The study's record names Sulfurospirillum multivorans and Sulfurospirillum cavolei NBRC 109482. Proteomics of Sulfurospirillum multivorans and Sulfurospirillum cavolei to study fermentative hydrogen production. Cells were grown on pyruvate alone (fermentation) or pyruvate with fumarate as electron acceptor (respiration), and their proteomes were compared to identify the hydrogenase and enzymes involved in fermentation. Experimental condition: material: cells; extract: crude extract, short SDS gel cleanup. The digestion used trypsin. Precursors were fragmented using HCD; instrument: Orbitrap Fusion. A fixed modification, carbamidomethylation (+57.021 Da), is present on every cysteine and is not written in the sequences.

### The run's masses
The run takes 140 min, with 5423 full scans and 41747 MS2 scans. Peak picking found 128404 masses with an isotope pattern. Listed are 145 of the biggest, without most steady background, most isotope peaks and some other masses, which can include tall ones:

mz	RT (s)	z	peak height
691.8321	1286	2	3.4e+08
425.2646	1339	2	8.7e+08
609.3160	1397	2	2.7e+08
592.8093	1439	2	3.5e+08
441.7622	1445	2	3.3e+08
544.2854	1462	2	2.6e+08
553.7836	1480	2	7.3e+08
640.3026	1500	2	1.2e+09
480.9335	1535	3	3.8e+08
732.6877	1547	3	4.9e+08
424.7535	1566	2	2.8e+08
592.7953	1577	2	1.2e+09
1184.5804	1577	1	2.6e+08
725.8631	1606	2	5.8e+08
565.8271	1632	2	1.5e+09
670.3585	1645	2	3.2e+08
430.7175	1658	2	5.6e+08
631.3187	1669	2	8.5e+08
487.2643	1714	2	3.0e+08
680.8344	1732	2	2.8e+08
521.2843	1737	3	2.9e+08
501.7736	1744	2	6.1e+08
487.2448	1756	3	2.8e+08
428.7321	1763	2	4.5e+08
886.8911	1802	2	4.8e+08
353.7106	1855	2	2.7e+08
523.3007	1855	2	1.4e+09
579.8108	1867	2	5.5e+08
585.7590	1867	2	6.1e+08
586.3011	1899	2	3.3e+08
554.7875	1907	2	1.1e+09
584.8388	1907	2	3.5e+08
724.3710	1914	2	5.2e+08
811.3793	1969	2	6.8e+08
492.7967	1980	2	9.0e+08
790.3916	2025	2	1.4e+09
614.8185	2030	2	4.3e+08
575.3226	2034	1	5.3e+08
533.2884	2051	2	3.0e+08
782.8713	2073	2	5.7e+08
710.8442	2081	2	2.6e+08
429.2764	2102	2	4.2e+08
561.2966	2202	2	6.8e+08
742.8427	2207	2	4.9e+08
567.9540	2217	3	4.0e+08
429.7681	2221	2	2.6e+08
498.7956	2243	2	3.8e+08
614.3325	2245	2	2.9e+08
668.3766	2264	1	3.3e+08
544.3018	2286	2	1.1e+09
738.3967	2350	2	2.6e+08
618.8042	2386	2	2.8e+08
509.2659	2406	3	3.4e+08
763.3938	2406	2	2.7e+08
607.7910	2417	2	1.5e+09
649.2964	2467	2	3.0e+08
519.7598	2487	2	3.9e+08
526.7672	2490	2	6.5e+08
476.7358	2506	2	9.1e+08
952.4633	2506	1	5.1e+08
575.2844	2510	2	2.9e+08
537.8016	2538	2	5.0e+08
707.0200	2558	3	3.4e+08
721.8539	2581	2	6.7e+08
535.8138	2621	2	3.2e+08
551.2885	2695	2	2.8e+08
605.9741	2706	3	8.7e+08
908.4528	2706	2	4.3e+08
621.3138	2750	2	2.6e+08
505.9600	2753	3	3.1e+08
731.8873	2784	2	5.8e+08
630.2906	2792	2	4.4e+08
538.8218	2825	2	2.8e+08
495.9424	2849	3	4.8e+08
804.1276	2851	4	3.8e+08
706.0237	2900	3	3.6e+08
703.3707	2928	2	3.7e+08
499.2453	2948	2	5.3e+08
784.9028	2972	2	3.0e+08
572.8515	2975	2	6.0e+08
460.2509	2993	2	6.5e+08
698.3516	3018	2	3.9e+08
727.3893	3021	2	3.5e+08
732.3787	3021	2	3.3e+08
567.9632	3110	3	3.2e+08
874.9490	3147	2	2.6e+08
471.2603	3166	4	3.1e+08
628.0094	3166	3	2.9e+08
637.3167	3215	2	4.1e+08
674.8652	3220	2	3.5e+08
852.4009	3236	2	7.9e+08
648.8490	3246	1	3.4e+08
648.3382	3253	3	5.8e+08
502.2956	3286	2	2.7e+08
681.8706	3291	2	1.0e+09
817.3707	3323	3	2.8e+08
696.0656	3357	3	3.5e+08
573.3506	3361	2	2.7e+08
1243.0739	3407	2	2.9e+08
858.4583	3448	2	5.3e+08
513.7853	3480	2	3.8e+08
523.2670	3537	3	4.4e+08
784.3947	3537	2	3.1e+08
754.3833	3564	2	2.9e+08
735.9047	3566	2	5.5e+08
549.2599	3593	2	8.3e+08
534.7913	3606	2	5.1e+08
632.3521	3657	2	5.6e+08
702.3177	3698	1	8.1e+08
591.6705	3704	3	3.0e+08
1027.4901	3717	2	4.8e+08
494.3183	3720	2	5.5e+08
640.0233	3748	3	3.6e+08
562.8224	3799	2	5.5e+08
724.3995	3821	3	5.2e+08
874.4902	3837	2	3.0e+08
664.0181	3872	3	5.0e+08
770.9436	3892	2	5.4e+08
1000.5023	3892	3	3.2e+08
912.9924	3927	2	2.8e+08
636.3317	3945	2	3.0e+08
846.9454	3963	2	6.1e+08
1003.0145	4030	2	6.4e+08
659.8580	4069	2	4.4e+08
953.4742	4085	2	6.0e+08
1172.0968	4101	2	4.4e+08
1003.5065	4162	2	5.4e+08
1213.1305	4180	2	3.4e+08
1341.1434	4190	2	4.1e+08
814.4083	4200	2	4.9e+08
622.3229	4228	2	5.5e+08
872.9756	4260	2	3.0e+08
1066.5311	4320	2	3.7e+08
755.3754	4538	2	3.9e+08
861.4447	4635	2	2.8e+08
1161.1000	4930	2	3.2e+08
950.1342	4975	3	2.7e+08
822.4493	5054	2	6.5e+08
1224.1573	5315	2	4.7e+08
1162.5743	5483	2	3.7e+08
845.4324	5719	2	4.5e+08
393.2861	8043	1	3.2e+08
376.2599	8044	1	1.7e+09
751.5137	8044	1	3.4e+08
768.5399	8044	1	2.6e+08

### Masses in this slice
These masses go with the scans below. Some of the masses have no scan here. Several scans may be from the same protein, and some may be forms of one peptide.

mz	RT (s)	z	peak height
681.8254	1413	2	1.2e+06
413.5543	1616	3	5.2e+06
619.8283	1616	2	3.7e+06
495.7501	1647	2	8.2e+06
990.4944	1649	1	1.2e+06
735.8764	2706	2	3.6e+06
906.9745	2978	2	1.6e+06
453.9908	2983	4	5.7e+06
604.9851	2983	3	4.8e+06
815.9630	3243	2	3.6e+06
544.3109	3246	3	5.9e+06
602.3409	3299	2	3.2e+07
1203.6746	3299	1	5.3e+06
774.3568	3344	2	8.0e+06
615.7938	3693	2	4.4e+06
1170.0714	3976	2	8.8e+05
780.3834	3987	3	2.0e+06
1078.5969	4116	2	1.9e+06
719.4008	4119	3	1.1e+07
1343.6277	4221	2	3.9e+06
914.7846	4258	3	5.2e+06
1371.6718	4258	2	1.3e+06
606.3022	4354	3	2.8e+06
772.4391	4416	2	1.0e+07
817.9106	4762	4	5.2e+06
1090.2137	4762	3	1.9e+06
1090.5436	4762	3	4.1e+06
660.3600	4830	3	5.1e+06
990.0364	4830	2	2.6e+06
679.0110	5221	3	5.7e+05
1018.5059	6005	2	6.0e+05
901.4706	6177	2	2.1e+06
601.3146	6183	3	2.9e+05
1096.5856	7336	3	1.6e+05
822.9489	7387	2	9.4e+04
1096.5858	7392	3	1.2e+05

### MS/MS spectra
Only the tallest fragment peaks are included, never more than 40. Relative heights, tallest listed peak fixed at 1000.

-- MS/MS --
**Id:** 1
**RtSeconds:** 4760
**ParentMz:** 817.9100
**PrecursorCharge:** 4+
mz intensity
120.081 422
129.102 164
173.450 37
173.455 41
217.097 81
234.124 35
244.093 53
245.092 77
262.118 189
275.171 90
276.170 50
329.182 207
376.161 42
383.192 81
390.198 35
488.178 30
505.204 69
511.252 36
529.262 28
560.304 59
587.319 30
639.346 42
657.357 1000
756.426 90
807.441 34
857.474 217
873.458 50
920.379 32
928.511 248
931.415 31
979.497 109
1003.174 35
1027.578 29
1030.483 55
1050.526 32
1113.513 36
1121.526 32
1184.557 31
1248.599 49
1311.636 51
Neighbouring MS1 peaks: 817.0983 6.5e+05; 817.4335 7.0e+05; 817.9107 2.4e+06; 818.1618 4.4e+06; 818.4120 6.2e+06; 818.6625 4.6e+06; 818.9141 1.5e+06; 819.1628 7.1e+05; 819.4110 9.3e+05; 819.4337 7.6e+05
Ions assigned: {"y3 +GAK": 275.171, "y4 +D": 390.198, "y6 +GL": 560.304, "y7 +P": 657.357, "y7²⁺": 329.182, "y8 +V": 756.426, "y9 +T": 857.474, "y10 +A": 928.511, "y11 +V": 1027.578, "y17²⁺": 873.458, "y19²⁺ +PD": 979.497, "y28³⁺": 1003.174, "b2 +FN": 262.118, "b3 +N": 376.161, "b4 +E": 505.204, "b11": 1311.636, "b19²⁺": 1121.526, "y1-H2O": 129.102, "y7-H2O": 639.346, "b2-NH3": 245.092, "b4-NH3": 488.178, "b8-NH3": 920.379, "b22-NH3²⁺": 1248.599, "a2": 234.124, "internal-NE": 244.093, "internal-FK": 276.170, "internal-PGLD": 383.192, "internal-PGLDGA": 511.252, "internal-PDFKV": 587.319, "imm. F": 120.081}
Putative peptide: FNNEFGDIFKVPDFKVDDNVATVPGLDGAK (high)
Source protein: Tryptophan--tRNA ligase (trpS, A0AA86APV8)

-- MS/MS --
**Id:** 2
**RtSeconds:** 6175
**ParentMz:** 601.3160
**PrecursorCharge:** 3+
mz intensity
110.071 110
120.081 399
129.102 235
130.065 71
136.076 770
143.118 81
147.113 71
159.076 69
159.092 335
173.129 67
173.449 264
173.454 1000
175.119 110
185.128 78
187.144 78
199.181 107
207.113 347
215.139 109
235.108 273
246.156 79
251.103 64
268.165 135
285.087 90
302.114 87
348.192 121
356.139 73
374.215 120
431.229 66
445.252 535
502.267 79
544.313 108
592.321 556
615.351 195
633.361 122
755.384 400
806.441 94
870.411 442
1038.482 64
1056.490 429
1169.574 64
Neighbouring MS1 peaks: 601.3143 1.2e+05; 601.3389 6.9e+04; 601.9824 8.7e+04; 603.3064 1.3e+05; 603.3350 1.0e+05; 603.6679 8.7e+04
Ions assigned: {"y1 +R": 175.119, "y2 +A": 246.156, "y3 +Q": 374.215, "y4 +A": 445.252, "y5 +F": 592.321, "y6 +Y": 755.384, "y7 +D": 870.411, "y8 +W": 1056.490, "y9 +I": 1169.574, "b2 +AY": 235.108, "b3 +L": 348.192, "b6 +ATL": 633.361, "y8-H2O": 1038.482, "b5-H2O": 502.267, "b6-H2O": 615.351, "a2": 207.113, "internal-LA": 185.128, "internal-TL-CO": 187.144, "internal-TL": 215.139, "internal-WD": 302.114, "imm. F": 120.081, "imm. Y": 136.076, "imm. W": 159.092}
Putative peptide: AYLATLIWDYFAQAR (very high)
Source protein: Tryptophan--tRNA ligase (trpS, A0AA86APV8)

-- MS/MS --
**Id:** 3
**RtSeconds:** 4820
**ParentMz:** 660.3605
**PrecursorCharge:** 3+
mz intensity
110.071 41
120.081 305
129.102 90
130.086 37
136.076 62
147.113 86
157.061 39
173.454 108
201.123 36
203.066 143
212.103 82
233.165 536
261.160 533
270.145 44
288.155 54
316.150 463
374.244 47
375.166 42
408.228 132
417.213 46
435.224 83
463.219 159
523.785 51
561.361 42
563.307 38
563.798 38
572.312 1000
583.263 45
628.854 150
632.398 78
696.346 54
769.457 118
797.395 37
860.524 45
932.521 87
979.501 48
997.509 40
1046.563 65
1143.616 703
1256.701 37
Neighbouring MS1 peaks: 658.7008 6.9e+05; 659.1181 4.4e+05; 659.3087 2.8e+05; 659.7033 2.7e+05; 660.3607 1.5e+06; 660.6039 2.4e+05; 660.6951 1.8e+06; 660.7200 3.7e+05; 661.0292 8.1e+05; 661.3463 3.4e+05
Ions assigned: {"y1 +K": 147.113, "y5": 561.361, "y6 +A": 632.398, "y7 +H": 769.457, "y8 +Y": 932.521, "y9 +N": 1046.563, "y9²⁺": 523.785, "y10 +P": 1143.616, "y10²⁺": 572.312, "y11 +I": 1256.701, "y11²⁺": 628.854, "b2 +SD": 203.066, "b3 +L": 316.150, "b4 +F": 463.219, "y1-H2O": 129.102, "y1-NH3": 130.086, "y10-H2O²⁺": 563.307, "y10-NH3²⁺": 563.798, "a3": 288.155, "a4": 435.224, "internal-SL": 201.123, "internal-PN": 212.103, "internal-LF-CO": 233.165, "internal-LF": 261.160, "internal-LFI": 374.244, "internal-PNY": 375.166, "internal-FIF": 408.228, "internal-PNYHA": 583.263, "internal-PNYHAL": 696.346, "imm. H": 110.071, "imm. F": 120.081, "imm. Y": 136.076}
Putative peptide: SDLFIFIPNYHALTSLK (very high)
Source protein: Tryptophan--tRNA ligase (trpS, A0AA86APV8)

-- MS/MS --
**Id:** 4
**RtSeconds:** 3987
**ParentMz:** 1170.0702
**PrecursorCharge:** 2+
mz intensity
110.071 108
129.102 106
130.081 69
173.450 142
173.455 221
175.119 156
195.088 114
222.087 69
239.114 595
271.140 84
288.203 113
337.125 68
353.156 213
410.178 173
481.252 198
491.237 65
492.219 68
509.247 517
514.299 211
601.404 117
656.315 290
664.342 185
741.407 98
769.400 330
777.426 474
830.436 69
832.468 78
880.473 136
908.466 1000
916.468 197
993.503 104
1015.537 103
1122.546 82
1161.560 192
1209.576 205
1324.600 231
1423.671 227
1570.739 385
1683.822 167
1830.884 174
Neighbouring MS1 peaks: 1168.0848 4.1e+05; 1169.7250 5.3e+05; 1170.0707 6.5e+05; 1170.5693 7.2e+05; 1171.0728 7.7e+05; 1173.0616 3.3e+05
Ions assigned: {"y1 +R": 175.119, "y2 +L": 288.203, "y4 +PE": 514.299, "y7 +TTN": 830.436, "y8 +Y": 993.503, "y9 +E": 1122.546, "y10 +S": 1209.576, "y11 +D": 1324.600, "y12 +V": 1423.671, "y13 +F": 1570.739, "y14 +I": 1683.822, "y15 +F": 1830.884, "b2 +TH": 239.114, "b3 +N": 353.156, "b4 +G": 410.178, "b5 +V": 509.247, "b6 +F": 656.315, "b7 +I": 769.400, "b8 +F": 916.468, "b9 +V": 1015.537, "b5-H2O": 491.237, "b5-NH3": 492.219, "a5": 481.252, "a7": 741.407, "p-NH3²⁺": 1161.560, "internal-NGV": 271.140, "imm. H": 110.071}
Putative peptide: THNGVFIFVDSEYTTNPELR (very high)
Source protein: 3,4-dihydroxy-2-butanone 4-phosphate synthase (ribB2, A0AA86AL10)

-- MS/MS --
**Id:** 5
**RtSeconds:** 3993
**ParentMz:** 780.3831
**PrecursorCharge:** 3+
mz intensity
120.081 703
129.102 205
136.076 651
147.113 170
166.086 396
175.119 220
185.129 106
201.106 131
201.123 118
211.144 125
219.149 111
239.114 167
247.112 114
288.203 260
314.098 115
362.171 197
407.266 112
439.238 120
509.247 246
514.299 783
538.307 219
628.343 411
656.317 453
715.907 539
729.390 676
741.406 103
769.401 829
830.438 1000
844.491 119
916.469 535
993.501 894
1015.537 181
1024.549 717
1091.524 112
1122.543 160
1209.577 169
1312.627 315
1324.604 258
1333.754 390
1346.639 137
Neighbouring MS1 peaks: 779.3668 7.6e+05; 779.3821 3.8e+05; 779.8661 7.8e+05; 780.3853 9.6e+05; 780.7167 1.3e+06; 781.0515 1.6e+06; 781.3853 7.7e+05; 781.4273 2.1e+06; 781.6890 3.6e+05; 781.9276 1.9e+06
Same neutral mass as scan 4, in a different charge state and at about the same time. Recurring here: that scan's y1, y2, y4, y7, y8, y9, y10 and y11.
Ions assigned: {"y1 +R": 175.119, "y2 +L": 288.203, "y4 +PE": 514.299, "y5 +N": 628.343, "y6 +T": 729.390, "y7 +T": 830.438, "y8 +Y": 993.501, "y9 +E": 1122.543, "y10 +S": 1209.577, "y11 +D": 1324.604, "b2 +TH": 239.114, "b5 +NGV": 509.247, "b6 +F": 656.317, "b7 +I": 769.401, "b8 +F": 916.469, "b9 +V": 1015.537, "b12 +DSE": 1346.639, "a7": 741.406, "internal-FVD": 362.171, "imm. F": 120.081, "imm. Y": 136.076}
Putative peptide: THNGVFIFVDSEYTTNPELR (very high)
Source protein: 3,4-dihydroxy-2-butanone 4-phosphate synthase (ribB2, A0AA86AL10)

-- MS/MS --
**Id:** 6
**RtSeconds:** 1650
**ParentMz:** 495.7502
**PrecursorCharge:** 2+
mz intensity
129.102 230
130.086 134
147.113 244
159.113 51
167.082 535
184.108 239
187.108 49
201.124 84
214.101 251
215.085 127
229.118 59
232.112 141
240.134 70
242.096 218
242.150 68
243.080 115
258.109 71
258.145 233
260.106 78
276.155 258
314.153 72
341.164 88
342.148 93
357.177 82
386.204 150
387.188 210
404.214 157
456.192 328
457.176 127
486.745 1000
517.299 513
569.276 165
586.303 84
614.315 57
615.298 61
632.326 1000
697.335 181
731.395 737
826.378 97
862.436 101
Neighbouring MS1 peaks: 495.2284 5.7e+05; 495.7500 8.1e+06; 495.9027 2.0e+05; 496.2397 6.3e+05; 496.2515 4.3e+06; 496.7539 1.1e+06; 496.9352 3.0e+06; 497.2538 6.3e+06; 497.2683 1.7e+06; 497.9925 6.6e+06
Ions assigned: {"y1 +K": 147.113, "y2 +E": 276.155, "y3 +Q": 404.214, "y4 +L": 517.299, "y5 +D": 632.326, "y6 +V": 731.395, "y7 +M": 862.436, "b2 +QM": 260.106, "y1-H2O": 129.102, "y1-NH3": 130.086, "y2-H2O": 258.145, "y3-H2O": 386.204, "y3-NH3": 387.188, "y5-H2O": 614.315, "y5-NH3": 615.298, "b2-H2O": 242.096, "b2-NH3": 243.080, "b3-H2O": 341.164, "b3-NH3": 342.148, "b4-H2O": 456.192, "b4-NH3": 457.176, "b5-H2O": 569.276, "b6-H2O": 697.335, "b7-H2O": 826.378, "a2": 232.112, "p-H2O²⁺": 486.745, "internal-DL-CO": 201.124, "internal-DL": 229.118, "internal-LQ": 242.150, "internal-QE": 258.109, "internal-DLQ": 357.177}
Putative peptide: QMVDLQEK (very high)
Source protein: Tryptophan--tRNA ligase (trpS, A0AA86APV8)

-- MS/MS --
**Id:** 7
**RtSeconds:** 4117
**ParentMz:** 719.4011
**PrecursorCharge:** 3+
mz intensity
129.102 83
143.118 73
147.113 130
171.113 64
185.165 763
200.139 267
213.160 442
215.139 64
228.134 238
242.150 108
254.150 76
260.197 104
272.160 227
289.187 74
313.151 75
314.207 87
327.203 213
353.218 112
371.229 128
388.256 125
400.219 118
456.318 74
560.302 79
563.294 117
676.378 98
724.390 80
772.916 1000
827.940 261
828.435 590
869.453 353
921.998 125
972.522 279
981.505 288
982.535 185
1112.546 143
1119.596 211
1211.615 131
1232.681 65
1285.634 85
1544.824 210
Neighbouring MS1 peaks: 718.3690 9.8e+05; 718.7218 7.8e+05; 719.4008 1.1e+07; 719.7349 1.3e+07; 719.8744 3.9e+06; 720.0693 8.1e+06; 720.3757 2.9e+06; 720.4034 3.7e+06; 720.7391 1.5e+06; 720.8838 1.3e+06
Ions assigned: {"y1 +K": 147.113, "y2 +I": 260.197, "y4 +GA": 388.256, "y8": 869.453, "y9 +I": 982.535, "y10 +H": 1119.596, "y10²⁺": 560.302, "y11 +L": 1232.681, "y14²⁺ +SGA": 724.390, "y15 +P": 1544.824, "y15²⁺": 772.916, "y18²⁺ +GIQ": 921.998, "y19²⁺ +T": 972.522, "b2 +VL": 213.160, "b3 +T": 314.207, "b4 +G": 371.229, "y1-H2O": 129.102, "y16-H2O²⁺": 827.940, "y16-NH3²⁺": 828.435, "b4-H2O": 353.218, "a2": 185.165, "internal-GI-CO": 143.118, "internal-GI": 171.113, "internal-LT": 215.139, "internal-IQ": 242.150, "internal-LTG-H2O": 254.150, "internal-LTG": 272.160, "internal-QPS": 313.151, "internal-TGIQ": 400.219, "internal-PSGALH": 563.294}
Putative peptide: VLTGIQPSGALHIGNYFGAIK (very high)
Source protein: Tryptophan--tRNA ligase (trpS, A0AA86APV8)
Likely co-fragmented peptide: NIVMPFDAYLQK, 2+, precursor 719.87. Ions: b2 228.134, b3 327.203, y8 981.505, y9 1112.546, y10 1211.615

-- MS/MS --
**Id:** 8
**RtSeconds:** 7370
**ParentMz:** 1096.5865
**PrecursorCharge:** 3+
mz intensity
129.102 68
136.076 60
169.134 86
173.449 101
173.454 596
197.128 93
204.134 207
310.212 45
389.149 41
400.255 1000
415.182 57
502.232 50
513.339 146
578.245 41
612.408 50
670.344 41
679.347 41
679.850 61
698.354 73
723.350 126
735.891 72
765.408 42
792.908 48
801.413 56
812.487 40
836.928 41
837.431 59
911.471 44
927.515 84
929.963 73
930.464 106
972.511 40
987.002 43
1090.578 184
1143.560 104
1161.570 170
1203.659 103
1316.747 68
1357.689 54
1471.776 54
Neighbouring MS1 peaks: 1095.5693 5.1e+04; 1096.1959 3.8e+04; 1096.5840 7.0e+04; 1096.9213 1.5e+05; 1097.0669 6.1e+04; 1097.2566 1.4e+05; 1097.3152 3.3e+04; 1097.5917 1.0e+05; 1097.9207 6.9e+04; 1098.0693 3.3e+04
Ions assigned: {"y2 +GK": 204.134, "y4 +PV": 400.255, "y5 +I": 513.339, "y6 +V": 612.408, "y8 +AE": 812.487, "y9 +D": 927.515, "y10 +Y": 1090.578, "y11 +L": 1203.659, "y12 +L": 1316.747, "b9": 911.471, "b11 +SY": 1161.570, "b13 +PV": 1357.689, "b13²⁺": 679.347, "b14²⁺ +L": 735.891, "b15²⁺ +M": 801.413, "b16²⁺ +A": 836.928, "b18²⁺ +AD": 929.963, "y1-H2O": 129.102, "b11-H2O": 1143.560, "b13-H2O²⁺": 670.344, "internal-PV-CO": 169.134, "internal-PV": 197.128, "internal-PVL": 310.212, "internal-MAAD": 389.149, "internal-DAEV": 415.182, "imm. Y": 136.076, "b13²⁺ M+1": 679.850, "b16²⁺ M+1": 837.431, "b18²⁺ M+1": 930.464}
Putative peptide: GIAANHSLFSYPVLMAADILLYDAEVIPVGK (very high)
Source protein: Tryptophan--tRNA ligase (trpS, A0AA86APV8)

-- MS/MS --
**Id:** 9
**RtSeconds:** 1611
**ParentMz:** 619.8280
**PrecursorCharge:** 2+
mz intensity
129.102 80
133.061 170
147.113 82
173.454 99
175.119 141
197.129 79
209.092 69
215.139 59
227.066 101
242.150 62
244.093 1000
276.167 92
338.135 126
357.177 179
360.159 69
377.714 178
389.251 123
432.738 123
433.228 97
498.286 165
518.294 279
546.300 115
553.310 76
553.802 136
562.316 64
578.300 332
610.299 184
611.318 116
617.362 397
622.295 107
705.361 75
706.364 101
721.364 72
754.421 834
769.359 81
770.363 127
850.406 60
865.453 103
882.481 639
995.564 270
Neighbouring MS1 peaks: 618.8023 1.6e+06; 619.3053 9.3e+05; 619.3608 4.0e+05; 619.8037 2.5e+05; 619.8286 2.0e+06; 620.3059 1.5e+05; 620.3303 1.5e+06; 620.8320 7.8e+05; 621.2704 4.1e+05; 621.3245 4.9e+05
Ions assigned: {"y1 +R": 175.119, "y2 +T": 276.167, "y3 +I": 389.251, "y4 +E": 518.294, "y5 +V": 617.362, "y6 +H": 754.421, "y6²⁺": 377.714, "y7 +Q": 882.481, "y8 +I": 995.564, "y8²⁺": 498.286, "y9²⁺ +Q": 562.316, "b2 +DQ": 244.093, "b3 +I": 357.177, "b5 +QH": 622.295, "b6 +V": 721.364, "b7 +E": 850.406, "y7-NH3": 865.453, "y7-H2O²⁺": 432.738, "y7-NH3²⁺": 433.228, "y9-H2O²⁺": 553.310, "y9-NH3²⁺": 553.802, "b2-NH3": 227.066, "p-NH3²⁺": 611.318, "internal-IT-H2O": 197.129, "internal-IT": 215.139, "internal-QI": 242.150}
Putative peptide: DQIQHVEITR (very high)
Source protein: Tryptophan--tRNA ligase (trpS, A0AA86APV8)

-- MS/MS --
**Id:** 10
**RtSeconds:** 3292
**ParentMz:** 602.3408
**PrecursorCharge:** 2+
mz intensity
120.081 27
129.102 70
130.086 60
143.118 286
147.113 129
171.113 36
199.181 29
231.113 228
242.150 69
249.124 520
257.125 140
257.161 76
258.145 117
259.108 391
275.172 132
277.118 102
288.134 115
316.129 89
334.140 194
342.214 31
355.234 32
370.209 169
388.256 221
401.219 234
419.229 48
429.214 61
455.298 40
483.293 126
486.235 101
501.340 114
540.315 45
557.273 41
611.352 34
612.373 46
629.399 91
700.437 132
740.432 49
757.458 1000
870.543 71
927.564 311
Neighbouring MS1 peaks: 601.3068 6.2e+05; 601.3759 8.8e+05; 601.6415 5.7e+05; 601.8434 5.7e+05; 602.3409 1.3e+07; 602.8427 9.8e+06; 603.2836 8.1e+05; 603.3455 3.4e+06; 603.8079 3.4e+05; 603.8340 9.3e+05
Ions assigned: {"y1 +K": 147.113, "y2 +Q": 275.172, "y3 +L": 388.256, "y4 +I": 501.340, "y5 +Q": 629.399, "y6 +A": 700.437, "y7 +G": 757.458, "y8 +I": 870.543, "y9 +G": 927.564, "b2 +EF": 277.118, "b3 +G": 334.140, "y1-H2O": 129.102, "y1-NH3": 130.086, "y2-H2O": 257.161, "y2-NH3": 258.145, "y5-NH3": 612.373, "y7-NH3": 740.432, "b2-H2O": 259.108, "b3-H2O": 316.129, "b4-H2O": 429.214, "b5-H2O": 486.235, "b6-H2O": 557.273, "a2": 249.124, "internal-GI-CO": 143.118, "internal-GI": 171.113, "internal-QI": 242.150, "internal-GAQ": 257.125, "internal-QIL": 355.234, "internal-IGAQ": 370.209, "internal-QILQ": 483.293, "imm. F": 120.081}
Putative peptide: EFGIGAQILQK (very high)
Source protein: 3,4-dihydroxy-2-butanone 4-phosphate synthase (ribB2, A0AA86AL10)

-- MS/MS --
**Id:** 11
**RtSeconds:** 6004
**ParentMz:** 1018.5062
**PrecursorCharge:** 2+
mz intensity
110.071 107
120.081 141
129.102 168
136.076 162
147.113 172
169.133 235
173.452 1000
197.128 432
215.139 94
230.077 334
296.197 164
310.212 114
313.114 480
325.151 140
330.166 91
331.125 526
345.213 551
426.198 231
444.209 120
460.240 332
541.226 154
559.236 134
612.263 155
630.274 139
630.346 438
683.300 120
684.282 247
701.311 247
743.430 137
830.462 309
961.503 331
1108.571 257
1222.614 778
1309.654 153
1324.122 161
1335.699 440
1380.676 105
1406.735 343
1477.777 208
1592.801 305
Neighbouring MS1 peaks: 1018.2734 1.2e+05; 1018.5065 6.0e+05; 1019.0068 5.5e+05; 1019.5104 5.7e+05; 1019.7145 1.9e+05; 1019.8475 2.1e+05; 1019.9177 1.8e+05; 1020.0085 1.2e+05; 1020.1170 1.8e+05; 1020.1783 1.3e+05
Ions assigned: {"y1 +K": 147.113, "y3 +PT": 345.213, "y4 +D": 460.240, "y6 +GI": 630.346, "y7 +L": 743.430, "y8 +S": 830.462, "y9 +M": 961.503, "y10 +F": 1108.571, "y11 +N": 1222.614, "y12 +I": 1335.699, "y13 +A": 1406.735, "y14 +A": 1477.777, "y15 +D": 1592.801, "b2 +N(deam)N": 230.077, "b3 +T": 331.125, "b4 +L": 444.209, "b5 +D": 559.236, "b6 +A": 630.274, "b7 +A": 701.311, "y1-H2O": 129.102, "b3-H2O": 313.114, "b4-H2O": 426.198, "b5-H2O": 541.226, "b6-H2O": 612.263, "b7-H2O": 683.300, "b7-NH3": 684.282, "internal-TL-H2O": 197.128, "internal-TL": 215.139, "internal-TLD": 330.166, "imm. F": 120.081}
Putative peptide: N(deam)NTLDAAINFMSLGIDPTK (moderate) or NN(deam)TLDAAINFMSLGIDPTK (very low)
The doubt is over which residue is modified.
Source protein: Tryptophan--tRNA ligase (trpS, A0AA86APV8)

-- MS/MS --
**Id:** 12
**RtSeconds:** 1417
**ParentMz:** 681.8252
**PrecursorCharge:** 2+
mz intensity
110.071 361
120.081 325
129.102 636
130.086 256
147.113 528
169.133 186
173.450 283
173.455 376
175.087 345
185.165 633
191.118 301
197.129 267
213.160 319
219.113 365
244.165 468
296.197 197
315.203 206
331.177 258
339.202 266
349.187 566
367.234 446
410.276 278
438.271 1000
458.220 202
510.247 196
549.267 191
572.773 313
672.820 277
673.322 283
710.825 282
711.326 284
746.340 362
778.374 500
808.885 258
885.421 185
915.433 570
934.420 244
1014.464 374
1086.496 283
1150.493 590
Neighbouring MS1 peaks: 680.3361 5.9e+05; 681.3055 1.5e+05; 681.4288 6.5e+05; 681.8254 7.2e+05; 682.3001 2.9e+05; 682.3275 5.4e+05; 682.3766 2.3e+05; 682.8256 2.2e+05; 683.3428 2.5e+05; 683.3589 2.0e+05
Ions assigned: {"y1 +K": 147.113, "y2 +P": 244.165, "y6": 746.340, "y8 +ST": 934.420, "y10 +TD": 1150.493, "b2 +IV": 213.160, "y1-H2O": 129.102, "y1-NH3": 130.086, "y10-CH4SO": 1086.496, "b3-H2O": 296.197, "a2": 185.165, "p-H2O²⁺": 672.820, "p-H2O²⁺ M+1": 673.322}
Putative peptide: IVTDSTPM(ox)EEPK (high)
Source protein: Tryptophan--tRNA ligase (trpS, A0AA86APV8)

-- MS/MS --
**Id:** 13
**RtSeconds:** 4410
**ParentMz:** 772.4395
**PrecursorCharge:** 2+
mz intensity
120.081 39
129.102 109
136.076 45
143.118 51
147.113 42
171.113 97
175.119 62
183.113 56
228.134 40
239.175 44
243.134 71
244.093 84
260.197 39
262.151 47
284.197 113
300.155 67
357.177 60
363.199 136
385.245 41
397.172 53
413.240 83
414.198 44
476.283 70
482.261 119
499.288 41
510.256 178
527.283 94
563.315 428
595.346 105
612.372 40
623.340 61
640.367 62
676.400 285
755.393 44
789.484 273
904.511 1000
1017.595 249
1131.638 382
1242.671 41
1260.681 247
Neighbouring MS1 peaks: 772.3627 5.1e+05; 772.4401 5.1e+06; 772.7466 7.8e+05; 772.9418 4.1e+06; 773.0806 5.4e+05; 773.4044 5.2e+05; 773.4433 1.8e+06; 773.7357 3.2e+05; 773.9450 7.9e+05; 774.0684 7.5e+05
Ions assigned: {"y1 +R": 175.119, "y2 +S": 262.151, "y3 +T": 363.199, "y4 +I": 476.283, "y5 +S": 563.315, "y6 +I": 676.400, "y7 +L": 789.484, "y8 +D": 904.511, "y9 +I": 1017.595, "y10 +N": 1131.638, "y11 +E": 1260.681, "b2 +LG": 171.113, "b3 +I": 284.197, "b4 +E": 413.240, "b5 +N": 527.283, "b6 +I": 640.367, "b7 +D": 755.393, "y11-H2O": 1242.671, "b5-NH3": 510.256, "b6-NH3": 623.340, "a2": 143.118, "a4": 385.245, "a5": 499.288, "a6": 612.372, "internal-NI": 228.134, "internal-IE": 243.134, "internal-EN": 244.093, "internal-GIE": 300.155, "internal-IEN": 357.177, "internal-GIEN": 414.198}
Putative peptide: LGIENIDLISITSR (very high)
Source protein: 3,4-dihydroxy-2-butanone 4-phosphate synthase (ribB2, A0AA86AL10)

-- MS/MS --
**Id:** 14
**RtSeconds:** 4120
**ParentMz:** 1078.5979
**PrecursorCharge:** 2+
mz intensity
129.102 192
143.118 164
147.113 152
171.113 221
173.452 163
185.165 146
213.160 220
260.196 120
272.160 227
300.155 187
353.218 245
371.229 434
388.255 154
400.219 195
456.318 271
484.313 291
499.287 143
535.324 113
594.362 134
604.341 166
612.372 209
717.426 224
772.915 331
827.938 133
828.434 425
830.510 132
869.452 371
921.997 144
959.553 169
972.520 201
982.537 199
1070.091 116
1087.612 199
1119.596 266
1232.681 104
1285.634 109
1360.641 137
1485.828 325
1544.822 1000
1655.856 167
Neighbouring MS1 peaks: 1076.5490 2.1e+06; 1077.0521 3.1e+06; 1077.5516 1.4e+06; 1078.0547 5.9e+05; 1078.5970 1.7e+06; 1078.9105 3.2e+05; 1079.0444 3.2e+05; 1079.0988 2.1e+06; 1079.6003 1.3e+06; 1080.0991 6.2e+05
Same neutral mass as scan 7, at another charge and at about the same time. Recurring here: that scan's y8, y9, y10, y11, y15, y15²⁺, y18²⁺ and y19²⁺.
Ions assigned: {"y1 +K": 147.113, "y2 +I": 260.196, "y4 +GA": 388.255, "y5 +F": 535.324, "y8 +GNY": 869.452, "y9 +I": 982.537, "y10 +H": 1119.596, "y11 +L": 1232.681, "y15": 1544.822, "y15²⁺": 772.915, "y18²⁺ +GIQ": 921.997, "y19²⁺ +T": 972.520, "b2 +VL": 213.160, "b4 +TG": 371.229, "b5 +I": 484.313, "b6 +Q": 612.372, "y1-H2O": 129.102, "y16-NH3": 1655.856, "y16-H2O²⁺": 827.938, "y16-NH3²⁺": 828.434, "b4-H2O": 353.218, "b6-H2O": 594.362, "a2": 185.165, "a5": 456.318, "p-NH3²⁺": 1070.091, "internal-GI-CO": 143.118, "internal-GI": 171.113, "internal-LTG": 272.160, "internal-TGIQ": 400.219}
Putative peptide: VLTGIQPSGALHIGNYFGAIK (very high)
Source protein: Tryptophan--tRNA ligase (trpS, A0AA86APV8)

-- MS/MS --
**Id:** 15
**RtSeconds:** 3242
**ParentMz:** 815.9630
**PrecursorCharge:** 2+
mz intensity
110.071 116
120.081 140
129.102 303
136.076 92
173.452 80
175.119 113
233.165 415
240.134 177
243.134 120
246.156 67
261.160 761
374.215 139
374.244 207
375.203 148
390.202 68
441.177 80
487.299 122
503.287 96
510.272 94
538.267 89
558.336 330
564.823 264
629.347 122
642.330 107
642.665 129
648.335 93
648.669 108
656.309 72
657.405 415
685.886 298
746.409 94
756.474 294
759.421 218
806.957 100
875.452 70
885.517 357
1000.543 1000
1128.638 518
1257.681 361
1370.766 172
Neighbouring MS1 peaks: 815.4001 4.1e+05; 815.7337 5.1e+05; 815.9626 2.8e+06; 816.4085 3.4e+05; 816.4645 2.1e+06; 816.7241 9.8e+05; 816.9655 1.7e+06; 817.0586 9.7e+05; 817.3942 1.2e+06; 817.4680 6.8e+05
Ions assigned: {"y1 +R": 175.119, "y2 +A": 246.156, "y3 +Q": 374.215, "y4 +L": 487.299, "y5 +A": 558.336, "y6 +V": 657.405, "y7 +V": 756.474, "y8 +E": 885.517, "y9 +D": 1000.543, "y10 +K": 1128.638, "y10²⁺": 564.823, "y11 +E": 1257.681, "y12 +L": 1370.766, "y12²⁺": 685.886, "y13²⁺ +F": 759.421, "b2 +LF": 261.160, "b3 +L": 374.244, "b4 +E": 503.287, "b6 +KD": 746.409, "b7 +E": 875.452, "a2": 233.165, "p-H2O²⁺": 806.957, "internal-LE": 243.134, "internal-FLE": 390.202, "imm. F": 120.081}
Putative peptide: LFLEKDEVVALQAR (very high)
Source protein: Tryptophan--tRNA ligase (trpS, A0AA86APV8)

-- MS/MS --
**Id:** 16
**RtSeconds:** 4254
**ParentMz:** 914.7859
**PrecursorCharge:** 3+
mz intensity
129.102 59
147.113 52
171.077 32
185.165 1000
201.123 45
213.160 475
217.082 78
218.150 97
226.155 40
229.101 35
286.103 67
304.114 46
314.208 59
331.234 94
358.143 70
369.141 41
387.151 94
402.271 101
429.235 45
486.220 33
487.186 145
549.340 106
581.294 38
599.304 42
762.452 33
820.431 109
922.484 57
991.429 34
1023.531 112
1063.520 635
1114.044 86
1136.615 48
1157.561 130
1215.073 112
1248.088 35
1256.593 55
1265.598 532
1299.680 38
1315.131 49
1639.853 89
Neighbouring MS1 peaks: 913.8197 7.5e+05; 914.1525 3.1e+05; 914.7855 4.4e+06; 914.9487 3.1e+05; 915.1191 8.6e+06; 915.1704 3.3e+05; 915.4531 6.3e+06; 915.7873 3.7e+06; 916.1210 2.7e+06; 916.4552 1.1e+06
Ions assigned: {"y1 +K": 147.113, "y2 +A": 218.150, "y3 +L": 331.234, "y4 +A": 402.271, "y5 +F": 549.340, "y7 +NV": 762.452, "y8 +C": 922.484, "y9 +T": 1023.531, "y10 +L": 1136.615, "y11 +Y": 1299.680, "y14 +PKD": 1639.853, "y14²⁺": 820.431, "y18²⁺": 1063.520, "y19²⁺ +T": 1114.044, "y20²⁺ +S": 1157.561, "y21²⁺ +D": 1215.073, "y22²⁺ +T": 1265.598, "y23²⁺ +V": 1315.131, "b2 +IV": 213.160, "b3 +T": 314.208, "b4 +D": 429.235, "y1-H2O": 129.102, "y2-NH3": 201.123, "y22-H2O²⁺": 1256.593, "b6-H2O": 599.304, "a2": 185.165, "internal-TD": 217.082, "internal-PK": 226.155, "internal-PM": 229.101, "internal-TDS-H2O": 286.103, "internal-TDS": 304.114, "internal-PME": 358.143, "internal-PMEE": 487.186}
Putative peptide: IVTDSTPMEEPKDYLTCNVFALAK (very high)
Source protein: Tryptophan--tRNA ligase (trpS, A0AA86APV8)

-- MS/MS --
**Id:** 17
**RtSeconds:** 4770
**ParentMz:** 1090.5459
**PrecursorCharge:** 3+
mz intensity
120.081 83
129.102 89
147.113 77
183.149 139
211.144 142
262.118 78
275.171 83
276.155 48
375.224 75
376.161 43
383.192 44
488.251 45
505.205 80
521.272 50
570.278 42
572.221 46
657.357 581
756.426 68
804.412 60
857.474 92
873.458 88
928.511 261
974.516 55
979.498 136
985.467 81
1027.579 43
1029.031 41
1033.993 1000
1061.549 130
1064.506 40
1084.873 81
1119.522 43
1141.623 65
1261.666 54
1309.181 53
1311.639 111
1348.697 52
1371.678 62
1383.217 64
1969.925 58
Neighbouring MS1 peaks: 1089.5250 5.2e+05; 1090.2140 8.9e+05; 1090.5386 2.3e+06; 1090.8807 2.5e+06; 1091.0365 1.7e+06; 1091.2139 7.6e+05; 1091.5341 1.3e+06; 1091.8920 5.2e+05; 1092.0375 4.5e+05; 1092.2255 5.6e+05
Ions assigned: {"y1 +K": 147.113, "y3 +GA": 275.171, "y7": 657.357, "y8 +V": 756.426, "y9 +T": 857.474, "y10 +A": 928.511, "y11 +V": 1027.579, "y12 +N": 1141.623, "y14 +DD": 1371.678, "y17²⁺ +FKV": 873.458, "y19²⁺ +PD": 979.498, "y20²⁺ +V": 1029.031, "y25²⁺": 1309.181, "b2 +FN": 262.118, "b3 +N": 376.161, "b4 +E": 505.205, "b11": 1311.639, "b18²⁺": 1064.506, "y1-H2O": 129.102, "internal-PGLD": 383.192, "internal-PDFK": 488.251, "imm. F": 120.081}
Putative peptide: FNNEFGDIFKVPDFKVDDNVATVPGLDGAK with an M+1 precursor (very high)
Source protein: Tryptophan--tRNA ligase (trpS, A0AA86APV8)

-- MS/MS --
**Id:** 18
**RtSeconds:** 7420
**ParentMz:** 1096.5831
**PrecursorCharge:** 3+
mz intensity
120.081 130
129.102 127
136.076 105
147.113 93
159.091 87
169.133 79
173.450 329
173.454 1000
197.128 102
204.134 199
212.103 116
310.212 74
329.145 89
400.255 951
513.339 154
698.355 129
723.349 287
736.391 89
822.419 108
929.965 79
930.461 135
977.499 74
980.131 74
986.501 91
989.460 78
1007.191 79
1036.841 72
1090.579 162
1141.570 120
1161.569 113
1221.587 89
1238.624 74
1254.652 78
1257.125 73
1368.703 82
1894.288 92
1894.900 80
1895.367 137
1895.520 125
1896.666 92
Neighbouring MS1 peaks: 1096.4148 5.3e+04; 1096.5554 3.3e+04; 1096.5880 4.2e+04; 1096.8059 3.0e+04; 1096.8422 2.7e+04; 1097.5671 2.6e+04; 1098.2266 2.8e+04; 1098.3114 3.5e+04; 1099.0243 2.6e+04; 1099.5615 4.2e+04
The same precursor as scan 8. The peaks in common include scan 8's b11, b18²⁺, y2, y4, y5 and y10.
Ions assigned: {"y1 +K": 147.113, "y2 +G": 204.134, "y4 +PV": 400.255, "y5 +I": 513.339, "y10": 1090.579, "b11": 1161.569, "b18²⁺": 929.965, "b19²⁺ +I": 986.501, "b23²⁺": 1238.624, "y1-H2O": 129.102, "b19-H2O²⁺": 977.499, "internal-PVL": 310.212, "imm. F": 120.081, "imm. Y": 136.076, "b18²⁺ M+1": 930.461}
Putative peptide: GIAANHSLFSYPVLMAADILLYDAEVIPVGK (high)
Source protein: Tryptophan--tRNA ligase (trpS, A0AA86APV8)

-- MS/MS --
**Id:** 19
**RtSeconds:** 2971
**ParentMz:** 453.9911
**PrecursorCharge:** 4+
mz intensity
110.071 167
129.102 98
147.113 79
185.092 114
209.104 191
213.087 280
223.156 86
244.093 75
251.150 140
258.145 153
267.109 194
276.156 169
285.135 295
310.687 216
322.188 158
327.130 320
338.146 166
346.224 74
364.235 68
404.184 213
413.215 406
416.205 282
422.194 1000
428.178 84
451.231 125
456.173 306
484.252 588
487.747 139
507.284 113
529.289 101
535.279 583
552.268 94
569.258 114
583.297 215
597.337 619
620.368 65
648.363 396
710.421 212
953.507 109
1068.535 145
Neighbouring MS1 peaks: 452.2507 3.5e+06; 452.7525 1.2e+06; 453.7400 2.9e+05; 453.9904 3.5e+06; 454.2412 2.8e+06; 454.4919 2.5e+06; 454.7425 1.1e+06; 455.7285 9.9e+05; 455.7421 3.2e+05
Ions assigned: {"y1 +K": 147.113, "y2 +E": 276.156, "y3 +H": 413.215, "y4 +A": 484.252, "y5 +L": 597.337, "y6 +L": 710.421, "y8 +NE": 953.507, "y9 +D": 1068.535, "y10²⁺ +P": 583.297, "b2 +FH": 285.135, "b3 +H": 422.194, "b4 +I": 535.279, "b5 +L": 648.363, "b8²⁺ +PDN": 487.747, "b9²⁺ +E": 552.268, "y1-H2O": 129.102, "y2-H2O": 258.145, "b3-H2O": 404.184, "a4": 507.284, "a5": 620.368, "internal-PD-CO": 185.092, "internal-AH": 209.104, "internal-PD": 213.087, "internal-HI-CO": 223.156, "internal-NE": 244.093, "internal-HI": 251.150, "internal-HE": 267.109, "internal-LAH": 322.188, "internal-PDN": 327.130, "internal-AHE": 338.146, "internal-HIL": 364.235, "internal-LAHE": 451.231, "internal-PDNE": 456.173, "internal-PDNEL": 569.258, "imm. H": 110.071}
Putative peptide: FHHILPDNELLAHEK (very high)
Source protein: 3,4-dihydroxy-2-butanone 4-phosphate synthase (ribB2, A0AA86AL10)

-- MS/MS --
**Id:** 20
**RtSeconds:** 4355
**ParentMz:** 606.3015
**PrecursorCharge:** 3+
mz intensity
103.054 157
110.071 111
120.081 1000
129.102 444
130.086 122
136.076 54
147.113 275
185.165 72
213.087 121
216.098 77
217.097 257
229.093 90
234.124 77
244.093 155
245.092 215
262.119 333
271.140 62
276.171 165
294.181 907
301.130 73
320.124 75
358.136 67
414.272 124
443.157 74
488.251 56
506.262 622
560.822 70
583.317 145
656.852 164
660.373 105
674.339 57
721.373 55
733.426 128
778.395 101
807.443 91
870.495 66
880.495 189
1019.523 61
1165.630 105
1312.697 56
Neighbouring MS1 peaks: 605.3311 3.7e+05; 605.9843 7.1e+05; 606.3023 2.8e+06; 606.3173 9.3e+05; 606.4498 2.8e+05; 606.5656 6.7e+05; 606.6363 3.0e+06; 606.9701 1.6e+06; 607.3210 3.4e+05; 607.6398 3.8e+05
Ions assigned: {"y1 +K": 147.113, "y2 +F": 294.181, "y4 +PD": 506.262, "y6 +KV": 733.426, "y7 +F": 880.495, "y10 +GDI": 1165.630, "y10²⁺": 583.317, "y11 +F": 1312.697, "y11²⁺": 656.852, "y12²⁺ +E": 721.373, "y13²⁺ +N": 778.395, "b2 +FN": 262.119, "y1-H2O": 129.102, "y1-NH3": 130.086, "y2-H2O": 276.171, "y4-H2O": 488.251, "b2-NH3": 245.092, "a2": 234.124, "internal-PD": 213.087, "internal-NE-CO": 216.098, "internal-NN": 229.093, "internal-NE": 244.093, "internal-FGD": 320.124, "internal-NNE": 358.136, "imm. F": 120.081}
Putative peptide: FNNEFGDIFKVPDFK (very high)
Source protein: Tryptophan--tRNA ligase (trpS, A0AA86APV8)

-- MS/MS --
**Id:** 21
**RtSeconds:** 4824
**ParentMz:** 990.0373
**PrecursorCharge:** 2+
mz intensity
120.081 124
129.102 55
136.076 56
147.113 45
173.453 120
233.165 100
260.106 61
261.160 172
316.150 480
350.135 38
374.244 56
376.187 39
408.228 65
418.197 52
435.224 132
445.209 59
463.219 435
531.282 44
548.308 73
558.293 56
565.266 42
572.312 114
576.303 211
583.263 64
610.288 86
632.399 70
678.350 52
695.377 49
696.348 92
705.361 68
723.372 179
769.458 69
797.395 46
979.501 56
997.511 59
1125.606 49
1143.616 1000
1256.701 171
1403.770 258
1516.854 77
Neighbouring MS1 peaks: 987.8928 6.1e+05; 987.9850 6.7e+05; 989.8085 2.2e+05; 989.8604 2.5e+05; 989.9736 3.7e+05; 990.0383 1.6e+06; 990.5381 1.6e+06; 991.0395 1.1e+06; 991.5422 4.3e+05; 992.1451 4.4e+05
Same neutral mass as scan 3, at another charge and at about the same time. Recurring here: that scan's b3, b4, y1, y6, y7, y10, y10²⁺ and y11.
Ions assigned: {"y1 +K": 147.113, "y6": 632.399, "y7 +H": 769.458, "y10 +PNY": 1143.616, "y10²⁺": 572.312, "y11 +I": 1256.701, "y12 +F": 1403.770, "y13 +I": 1516.854, "b3 +SDL": 316.150, "b4 +F": 463.219, "b5 +I": 576.303, "b6 +F": 723.372, "y1-H2O": 129.102, "y10-H2O": 1125.606, "b4-H2O": 445.209, "b5-H2O": 558.293, "b6-H2O": 705.361, "a4": 435.224, "a5": 548.308, "a6": 695.377, "internal-LF-CO": 233.165, "internal-LF": 261.160, "internal-LFI": 374.244, "internal-DLF": 376.187, "internal-FIF": 408.228, "internal-PNYHA": 583.263, "internal-PNYHAL": 696.348, "imm. F": 120.081, "imm. Y": 136.076}
Putative peptide: SDLFIFIPNYHALTSLK (very high)
Source protein: Tryptophan--tRNA ligase (trpS, A0AA86APV8)

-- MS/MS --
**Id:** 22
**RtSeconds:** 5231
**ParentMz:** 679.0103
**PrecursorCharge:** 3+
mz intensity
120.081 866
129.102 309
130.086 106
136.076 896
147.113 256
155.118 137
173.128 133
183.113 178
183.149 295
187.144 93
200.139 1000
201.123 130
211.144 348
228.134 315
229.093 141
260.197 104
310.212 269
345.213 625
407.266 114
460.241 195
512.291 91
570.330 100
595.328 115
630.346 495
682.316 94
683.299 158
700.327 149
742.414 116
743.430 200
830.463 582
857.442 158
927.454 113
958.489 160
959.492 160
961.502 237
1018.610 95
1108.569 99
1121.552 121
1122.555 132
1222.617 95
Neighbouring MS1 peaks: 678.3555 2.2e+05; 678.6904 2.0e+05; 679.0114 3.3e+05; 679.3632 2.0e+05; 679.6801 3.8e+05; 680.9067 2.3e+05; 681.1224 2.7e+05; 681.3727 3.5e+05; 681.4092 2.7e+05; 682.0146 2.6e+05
Ions assigned: {"y1 +K": 147.113, "y3 +PT": 345.213, "y4 +D": 460.241, "y6 +GI": 630.346, "y7 +L": 743.430, "y8 +S": 830.463, "y9 +M": 961.502, "y10 +F": 1108.569, "y11 +N": 1222.617, "b2 +NN": 229.093, "b7": 700.327, "b9 +IN": 927.454, "y1-H2O": 129.102, "y1-NH3": 130.086, "b7-H2O": 682.316, "b7-NH3": 683.299, "internal-SL-CO": 173.128, "internal-SL-H2O": 183.113, "internal-SL": 201.123, "imm. F": 120.081}
Putative peptide: NNTLDAAINFMSLGIDPTK (very high)
Source protein: Tryptophan--tRNA ligase (trpS, A0AA86APV8)
Likely co-fragmented peptide: NIPIVMATAYTDTAYFLK, 3+, precursor 678.02. Ions: b2 228.134, y2 260.197, y3 407.266, y4 570.330, y6 742.414, y7 857.442, y8 958.489, y9 1121.552

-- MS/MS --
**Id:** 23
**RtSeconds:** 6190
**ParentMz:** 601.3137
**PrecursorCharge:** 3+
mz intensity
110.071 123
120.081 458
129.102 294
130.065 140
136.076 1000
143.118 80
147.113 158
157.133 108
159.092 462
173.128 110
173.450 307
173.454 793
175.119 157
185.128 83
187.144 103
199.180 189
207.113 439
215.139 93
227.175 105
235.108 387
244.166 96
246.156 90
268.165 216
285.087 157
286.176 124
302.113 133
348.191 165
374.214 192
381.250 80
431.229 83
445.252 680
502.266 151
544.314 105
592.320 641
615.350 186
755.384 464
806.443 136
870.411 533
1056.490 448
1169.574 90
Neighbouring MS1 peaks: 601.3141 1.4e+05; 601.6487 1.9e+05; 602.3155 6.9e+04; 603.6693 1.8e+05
Same precursor as scan 2 and at about the same time. The peaks in common include that scan's y2, y3, y4, y5, y6, y7, y8 and y9.
Ions assigned: {"y1 +R": 175.119, "y2 +A": 246.156, "y3 +Q": 374.214, "y4 +A": 445.252, "y5 +F": 592.320, "y6 +Y": 755.384, "y7 +D": 870.411, "y8 +W": 1056.490, "y9 +I": 1169.574, "b2 +AY": 235.108, "b3 +L": 348.191, "b5-H2O": 502.266, "b6-H2O": 615.350, "a2": 207.113, "internal-LA-CO": 157.133, "internal-LA": 185.128, "internal-TL-CO": 187.144, "internal-LI-CO": 199.180, "internal-TL": 215.139, "internal-LI": 227.175, "internal-LAT-H2O": 268.165, "internal-LAT": 286.176, "internal-WD": 302.113, "imm. F": 120.081, "imm. Y": 136.076, "imm. W": 159.092}
Putative peptide: AYLATLIWDYFAQAR (very high)
Source protein: Tryptophan--tRNA ligase (trpS, A0AA86APV8)

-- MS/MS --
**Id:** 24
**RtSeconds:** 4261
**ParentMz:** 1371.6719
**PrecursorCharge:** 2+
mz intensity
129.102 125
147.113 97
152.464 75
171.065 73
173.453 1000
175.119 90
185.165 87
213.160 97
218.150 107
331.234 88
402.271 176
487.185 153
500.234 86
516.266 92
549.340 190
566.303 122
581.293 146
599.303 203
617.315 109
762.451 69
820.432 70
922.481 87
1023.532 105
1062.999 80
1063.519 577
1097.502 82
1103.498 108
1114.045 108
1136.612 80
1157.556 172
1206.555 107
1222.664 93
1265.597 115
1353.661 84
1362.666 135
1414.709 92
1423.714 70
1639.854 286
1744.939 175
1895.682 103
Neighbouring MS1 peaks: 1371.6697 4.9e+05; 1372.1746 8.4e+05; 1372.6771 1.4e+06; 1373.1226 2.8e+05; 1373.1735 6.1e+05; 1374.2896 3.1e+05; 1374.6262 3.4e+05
Same neutral mass as scan 16, at another charge and at about the same time. The peaks in common include scan 16's y9, y10, y14, y14²⁺, y18²⁺, y19²⁺, y20²⁺ and y22²⁺.
Ions assigned: {"y1 +K": 147.113, "y2 +A": 218.150, "y3 +L": 331.234, "y4 +A": 402.271, "y5 +F": 549.340, "y7 +NV": 762.451, "y8 +C": 922.481, "y9 +T": 1023.532, "y10 +L": 1136.612, "y12 +DY": 1414.709, "y14 +PK": 1639.854, "y14²⁺": 820.432, "y18²⁺": 1063.519, "y19²⁺ +T": 1114.045, "y20²⁺ +S": 1157.556, "y22²⁺ +TD": 1265.597, "b2 +IV": 213.160, "b5 +TDS": 516.266, "b6 +T": 617.315, "b10": 1103.498, "b19²⁺": 1097.502, "b21²⁺ +FA": 1206.555, "y1-H2O": 129.102, "b6-H2O": 599.303, "a2": 185.165, "p-H2O²⁺": 1362.666, "internal-PMEE": 487.185}
Putative peptide: IVTDSTPMEEPKDYLTCNVFALAK (very high)
Source protein: Tryptophan--tRNA ligase (trpS, A0AA86APV8)

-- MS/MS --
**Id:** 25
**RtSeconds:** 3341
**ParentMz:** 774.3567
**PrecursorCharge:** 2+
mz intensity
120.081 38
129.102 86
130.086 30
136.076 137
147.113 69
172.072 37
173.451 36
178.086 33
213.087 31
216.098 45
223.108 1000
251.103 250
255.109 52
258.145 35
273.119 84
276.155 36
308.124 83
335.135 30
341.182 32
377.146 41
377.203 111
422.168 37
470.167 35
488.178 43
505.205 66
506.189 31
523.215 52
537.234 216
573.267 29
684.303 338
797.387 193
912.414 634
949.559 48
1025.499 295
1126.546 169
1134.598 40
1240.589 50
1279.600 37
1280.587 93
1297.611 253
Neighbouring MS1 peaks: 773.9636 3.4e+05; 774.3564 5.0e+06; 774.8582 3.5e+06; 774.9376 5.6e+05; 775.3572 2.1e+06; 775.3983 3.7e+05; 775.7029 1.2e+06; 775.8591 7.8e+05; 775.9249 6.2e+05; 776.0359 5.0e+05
Ions assigned: {"y1 +K": 147.113, "y2 +E": 276.155, "y3 +T": 377.203, "y4 +C": 537.234, "y5 +F": 684.303, "y6 +I": 797.387, "y7 +D": 912.414, "y8 +I": 1025.499, "y9 +T": 1126.546, "y10 +N": 1240.589, "y11 +G": 1297.611, "b2 +SY": 251.103, "b3 +G": 308.124, "b4 +N": 422.168, "b5 +T": 523.215, "y1-H2O": 129.102, "y1-NH3": 130.086, "y2-H2O": 258.145, "y11-H2O": 1279.600, "y11-NH3": 1280.587, "b5-H2O": 505.205, "b5-NH3": 506.189, "a2": 223.108, "internal-GN": 172.072, "internal-NT": 216.098, "internal-GNT-H2O": 255.109, "internal-GNT": 273.119, "internal-YGN": 335.135, "imm. F": 120.081, "imm. Y": 136.076}
Putative peptide: SYGNTIDIFCTEK (very high)
Source protein: Tryptophan--tRNA ligase (trpS, A0AA86APV8)

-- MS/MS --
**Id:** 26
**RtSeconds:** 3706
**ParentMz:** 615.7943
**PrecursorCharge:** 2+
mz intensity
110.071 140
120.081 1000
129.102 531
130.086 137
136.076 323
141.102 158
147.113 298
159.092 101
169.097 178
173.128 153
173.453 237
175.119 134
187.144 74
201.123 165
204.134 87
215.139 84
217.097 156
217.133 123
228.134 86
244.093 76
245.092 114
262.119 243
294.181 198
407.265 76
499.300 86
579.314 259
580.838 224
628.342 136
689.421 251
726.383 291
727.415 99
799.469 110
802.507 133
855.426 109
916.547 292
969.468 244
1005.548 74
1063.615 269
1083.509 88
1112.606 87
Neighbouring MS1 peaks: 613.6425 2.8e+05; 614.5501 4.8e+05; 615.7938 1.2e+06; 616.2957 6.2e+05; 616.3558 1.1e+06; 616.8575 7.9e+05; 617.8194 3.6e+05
Relative to scan 20, this peptide measures about 586.31 Da lighter. Shared peaks include that scan's b2, y1 and y2. Shifted by that mass: that scan's y10 to 579.314 (y5 here), y11 to 726.383 (y6 here).
Ions assigned: {"y1 +K": 147.113, "y2 +F": 294.181, "y3 +I": 407.265, "y5 +GD": 579.314, "y6 +F": 726.383, "y7 +E": 855.426, "y8 +N": 969.468, "y9 +N": 1083.509, "b2 +FN": 262.119, "y1-H2O": 129.102, "y1-NH3": 130.086, "b2-NH3": 245.092, "internal-NE": 244.093, "imm. F": 120.081}
Putative peptide: FNNEFGDIFK (very high)
Source protein: Tryptophan--tRNA ligase (trpS, A0AA86APV8)
Likely co-fragmented peptide: APFNITNLTLK, 2+, precursor 616.36. Ions: b2 169.097, y6 689.421, y7 802.507, y8 916.547, y9 1063.615

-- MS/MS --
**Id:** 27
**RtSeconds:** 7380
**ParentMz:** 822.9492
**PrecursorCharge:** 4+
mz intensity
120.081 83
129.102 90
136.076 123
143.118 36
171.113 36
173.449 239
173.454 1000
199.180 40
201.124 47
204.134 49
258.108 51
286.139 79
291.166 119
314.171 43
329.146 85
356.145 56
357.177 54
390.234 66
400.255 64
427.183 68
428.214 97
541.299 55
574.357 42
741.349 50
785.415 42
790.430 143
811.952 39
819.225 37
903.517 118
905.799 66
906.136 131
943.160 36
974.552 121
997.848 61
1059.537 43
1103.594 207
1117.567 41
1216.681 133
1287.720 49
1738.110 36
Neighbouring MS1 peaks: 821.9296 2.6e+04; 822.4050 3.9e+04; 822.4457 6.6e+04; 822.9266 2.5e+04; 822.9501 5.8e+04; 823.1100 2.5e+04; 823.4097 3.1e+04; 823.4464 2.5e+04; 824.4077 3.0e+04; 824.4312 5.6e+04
Ions assigned: -
Putative peptide: unidentified

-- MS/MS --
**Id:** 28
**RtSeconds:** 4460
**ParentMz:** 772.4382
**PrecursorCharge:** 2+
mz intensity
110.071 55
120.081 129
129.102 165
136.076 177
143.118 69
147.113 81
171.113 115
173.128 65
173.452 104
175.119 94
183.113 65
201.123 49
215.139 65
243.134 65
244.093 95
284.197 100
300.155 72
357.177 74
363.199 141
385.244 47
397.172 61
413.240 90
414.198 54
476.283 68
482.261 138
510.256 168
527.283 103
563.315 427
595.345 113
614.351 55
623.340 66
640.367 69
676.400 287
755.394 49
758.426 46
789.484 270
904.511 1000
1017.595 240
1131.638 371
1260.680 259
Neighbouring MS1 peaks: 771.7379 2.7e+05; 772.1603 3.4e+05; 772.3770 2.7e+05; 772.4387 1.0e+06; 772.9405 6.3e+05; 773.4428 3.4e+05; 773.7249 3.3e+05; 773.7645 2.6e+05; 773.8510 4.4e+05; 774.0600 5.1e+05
The same precursor as scan 13. Recurring here: scan 13's y4, y5, y6, y7, y8, y9, y10 and y11.
Ions assigned: {"y1 +R": 175.119, "y3 +TS": 363.199, "y4 +I": 476.283, "y5 +S": 563.315, "y6 +I": 676.400, "y7 +L": 789.484, "y8 +D": 904.511, "y9 +I": 1017.595, "y10 +N": 1131.638, "y11 +E": 1260.680, "b2 +LG": 171.113, "b3 +I": 284.197, "b4 +E": 413.240, "b5 +N": 527.283, "b6 +I": 640.367, "b7 +D": 755.394, "b5-NH3": 510.256, "b6-NH3": 623.340, "a2": 143.118, "a4": 385.244, "internal-IS-CO": 173.128, "internal-IS-H2O": 183.113, "internal-IS": 201.123, "internal-IT": 215.139, "internal-IE": 243.134, "internal-EN": 244.093, "internal-GIE": 300.155, "internal-IEN": 357.177, "internal-GIEN": 414.198}
Putative peptide: LGIENIDLISITSR (very high)
Source protein: 3,4-dihydroxy-2-butanone 4-phosphate synthase (ribB2, A0AA86AL10)

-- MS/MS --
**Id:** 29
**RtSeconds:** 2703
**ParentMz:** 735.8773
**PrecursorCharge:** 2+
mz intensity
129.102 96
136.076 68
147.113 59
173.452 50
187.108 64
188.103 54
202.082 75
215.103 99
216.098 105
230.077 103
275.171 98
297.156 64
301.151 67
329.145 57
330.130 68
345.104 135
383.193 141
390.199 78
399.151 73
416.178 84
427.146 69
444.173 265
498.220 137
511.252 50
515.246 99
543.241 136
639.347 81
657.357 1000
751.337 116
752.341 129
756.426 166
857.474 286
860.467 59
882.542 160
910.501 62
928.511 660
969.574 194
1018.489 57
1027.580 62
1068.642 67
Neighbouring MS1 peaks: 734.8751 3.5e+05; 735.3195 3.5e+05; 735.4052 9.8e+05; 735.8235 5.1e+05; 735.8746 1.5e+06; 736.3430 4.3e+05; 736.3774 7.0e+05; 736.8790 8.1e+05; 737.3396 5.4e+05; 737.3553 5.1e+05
Against scan 1, the neutral mass is about 1797.87 Da lighter. Recurring here: that scan's y3, y4, y7, y8, y9, y10 and y11.
Ions assigned: {"y1 +K": 147.113, "y3 +GA": 275.171, "y4 +D": 390.199, "y7 +PGL": 657.357, "y8 +V": 756.426, "y9 +T": 857.474, "y10 +A": 928.511, "y11 +V": 1027.580, "b2 +VD": 215.103, "b3 +D": 330.130, "b4 +N": 444.173, "b5 +V": 543.241, "y1-H2O": 129.102, "y7-H2O": 639.347, "y10-H2O": 910.501, "b4-NH3": 427.146, "a2": 187.108, "a4": 416.178, "a5": 515.246, "internal-DN-CO": 202.082, "internal-DN": 230.077, "internal-DNV": 329.145, "internal-DDN": 345.104, "internal-PGLD": 383.193, "internal-PGLDGA": 511.252}
Putative peptide: VDDNVATVPGLDGAK (very high)
Source protein: Tryptophan--tRNA ligase (trpS, A0AA86APV8)

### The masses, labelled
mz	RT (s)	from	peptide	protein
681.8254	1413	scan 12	IVTDSTPM(ox)EEPK	trpS
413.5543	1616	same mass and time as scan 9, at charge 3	DQIQHVEITR	trpS
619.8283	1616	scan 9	DQIQHVEITR	trpS
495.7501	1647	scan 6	QMVDLQEK	trpS
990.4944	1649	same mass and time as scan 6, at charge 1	QMVDLQEK	trpS
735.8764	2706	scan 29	VDDNVATVPGLDGAK	trpS
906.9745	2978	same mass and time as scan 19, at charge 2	FHHILPDNELLAHEK	ribB2
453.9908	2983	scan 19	FHHILPDNELLAHEK	ribB2
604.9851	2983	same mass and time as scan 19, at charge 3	FHHILPDNELLAHEK	ribB2
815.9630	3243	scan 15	LFLEKDEVVALQAR	trpS
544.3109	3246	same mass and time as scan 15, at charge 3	LFLEKDEVVALQAR	trpS
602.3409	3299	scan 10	EFGIGAQILQK	ribB2
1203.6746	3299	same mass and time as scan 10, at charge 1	EFGIGAQILQK	ribB2
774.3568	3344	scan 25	SYGNTIDIFCTEK	trpS
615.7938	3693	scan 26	FNNEFGDIFK	trpS
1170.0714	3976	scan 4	THNGVFIFVDSEYTTNPELR	ribB2
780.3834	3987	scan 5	THNGVFIFVDSEYTTNPELR	ribB2
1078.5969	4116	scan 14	VLTGIQPSGALHIGNYFGAIK	trpS
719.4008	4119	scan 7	VLTGIQPSGALHIGNYFGAIK	trpS
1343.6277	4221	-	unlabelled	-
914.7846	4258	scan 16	IVTDSTPMEEPKDYLTCNVFALAK	trpS
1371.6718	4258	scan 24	IVTDSTPMEEPKDYLTCNVFALAK	trpS
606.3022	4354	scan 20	FNNEFGDIFKVPDFK	trpS
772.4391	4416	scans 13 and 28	LGIENIDLISITSR	ribB2
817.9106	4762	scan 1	FNNEFGDIFKVPDFKVDDNVATVPGLDGAK	trpS
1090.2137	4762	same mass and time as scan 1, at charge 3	FNNEFGDIFKVPDFKVDDNVATVPGLDGAK	trpS
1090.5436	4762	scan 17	FNNEFGDIFKVPDFKVDDNVATVPGLDGAK with an M+1 precursor	trpS
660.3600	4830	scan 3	SDLFIFIPNYHALTSLK	trpS
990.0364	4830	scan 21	SDLFIFIPNYHALTSLK	trpS
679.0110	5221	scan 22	NNTLDAAINFMSLGIDPTK	trpS
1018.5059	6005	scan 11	N(deam)NTLDAAINFMSLGIDPTK (site uncertain)	trpS
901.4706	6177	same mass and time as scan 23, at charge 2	AYLATLIWDYFAQAR	trpS
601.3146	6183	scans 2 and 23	AYLATLIWDYFAQAR	trpS
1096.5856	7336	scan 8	GIAANHSLFSYPVLMAADILLYDAEVIPVGK	trpS
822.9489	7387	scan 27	unlabelled	-
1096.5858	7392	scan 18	GIAANHSLFSYPVLMAADILLYDAEVIPVGK	trpS

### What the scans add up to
- Scans 1, 2, 3, 6, 7, 8, 9, 11, 12, 14, 15, 16, 17, 18, 20, 21, 22, 23, 24, 25, 26 and 29: 15 peptides of Tryptophan--tRNA ligase (trpS, A0AA86APV8). These scans cover residues 3-48, 55-73, 114-154, 160-189, 193-205, 214-251 and 264-278 of its 321 residues.
- Scans 4, 5, 10, 13, 19 and 28: 4 peptides of 3,4-dihydroxy-2-butanone 4-phosphate synthase (ribB2, A0AA86AL10). These scans cover residues 249-263 and 277-321 of its 340 residues.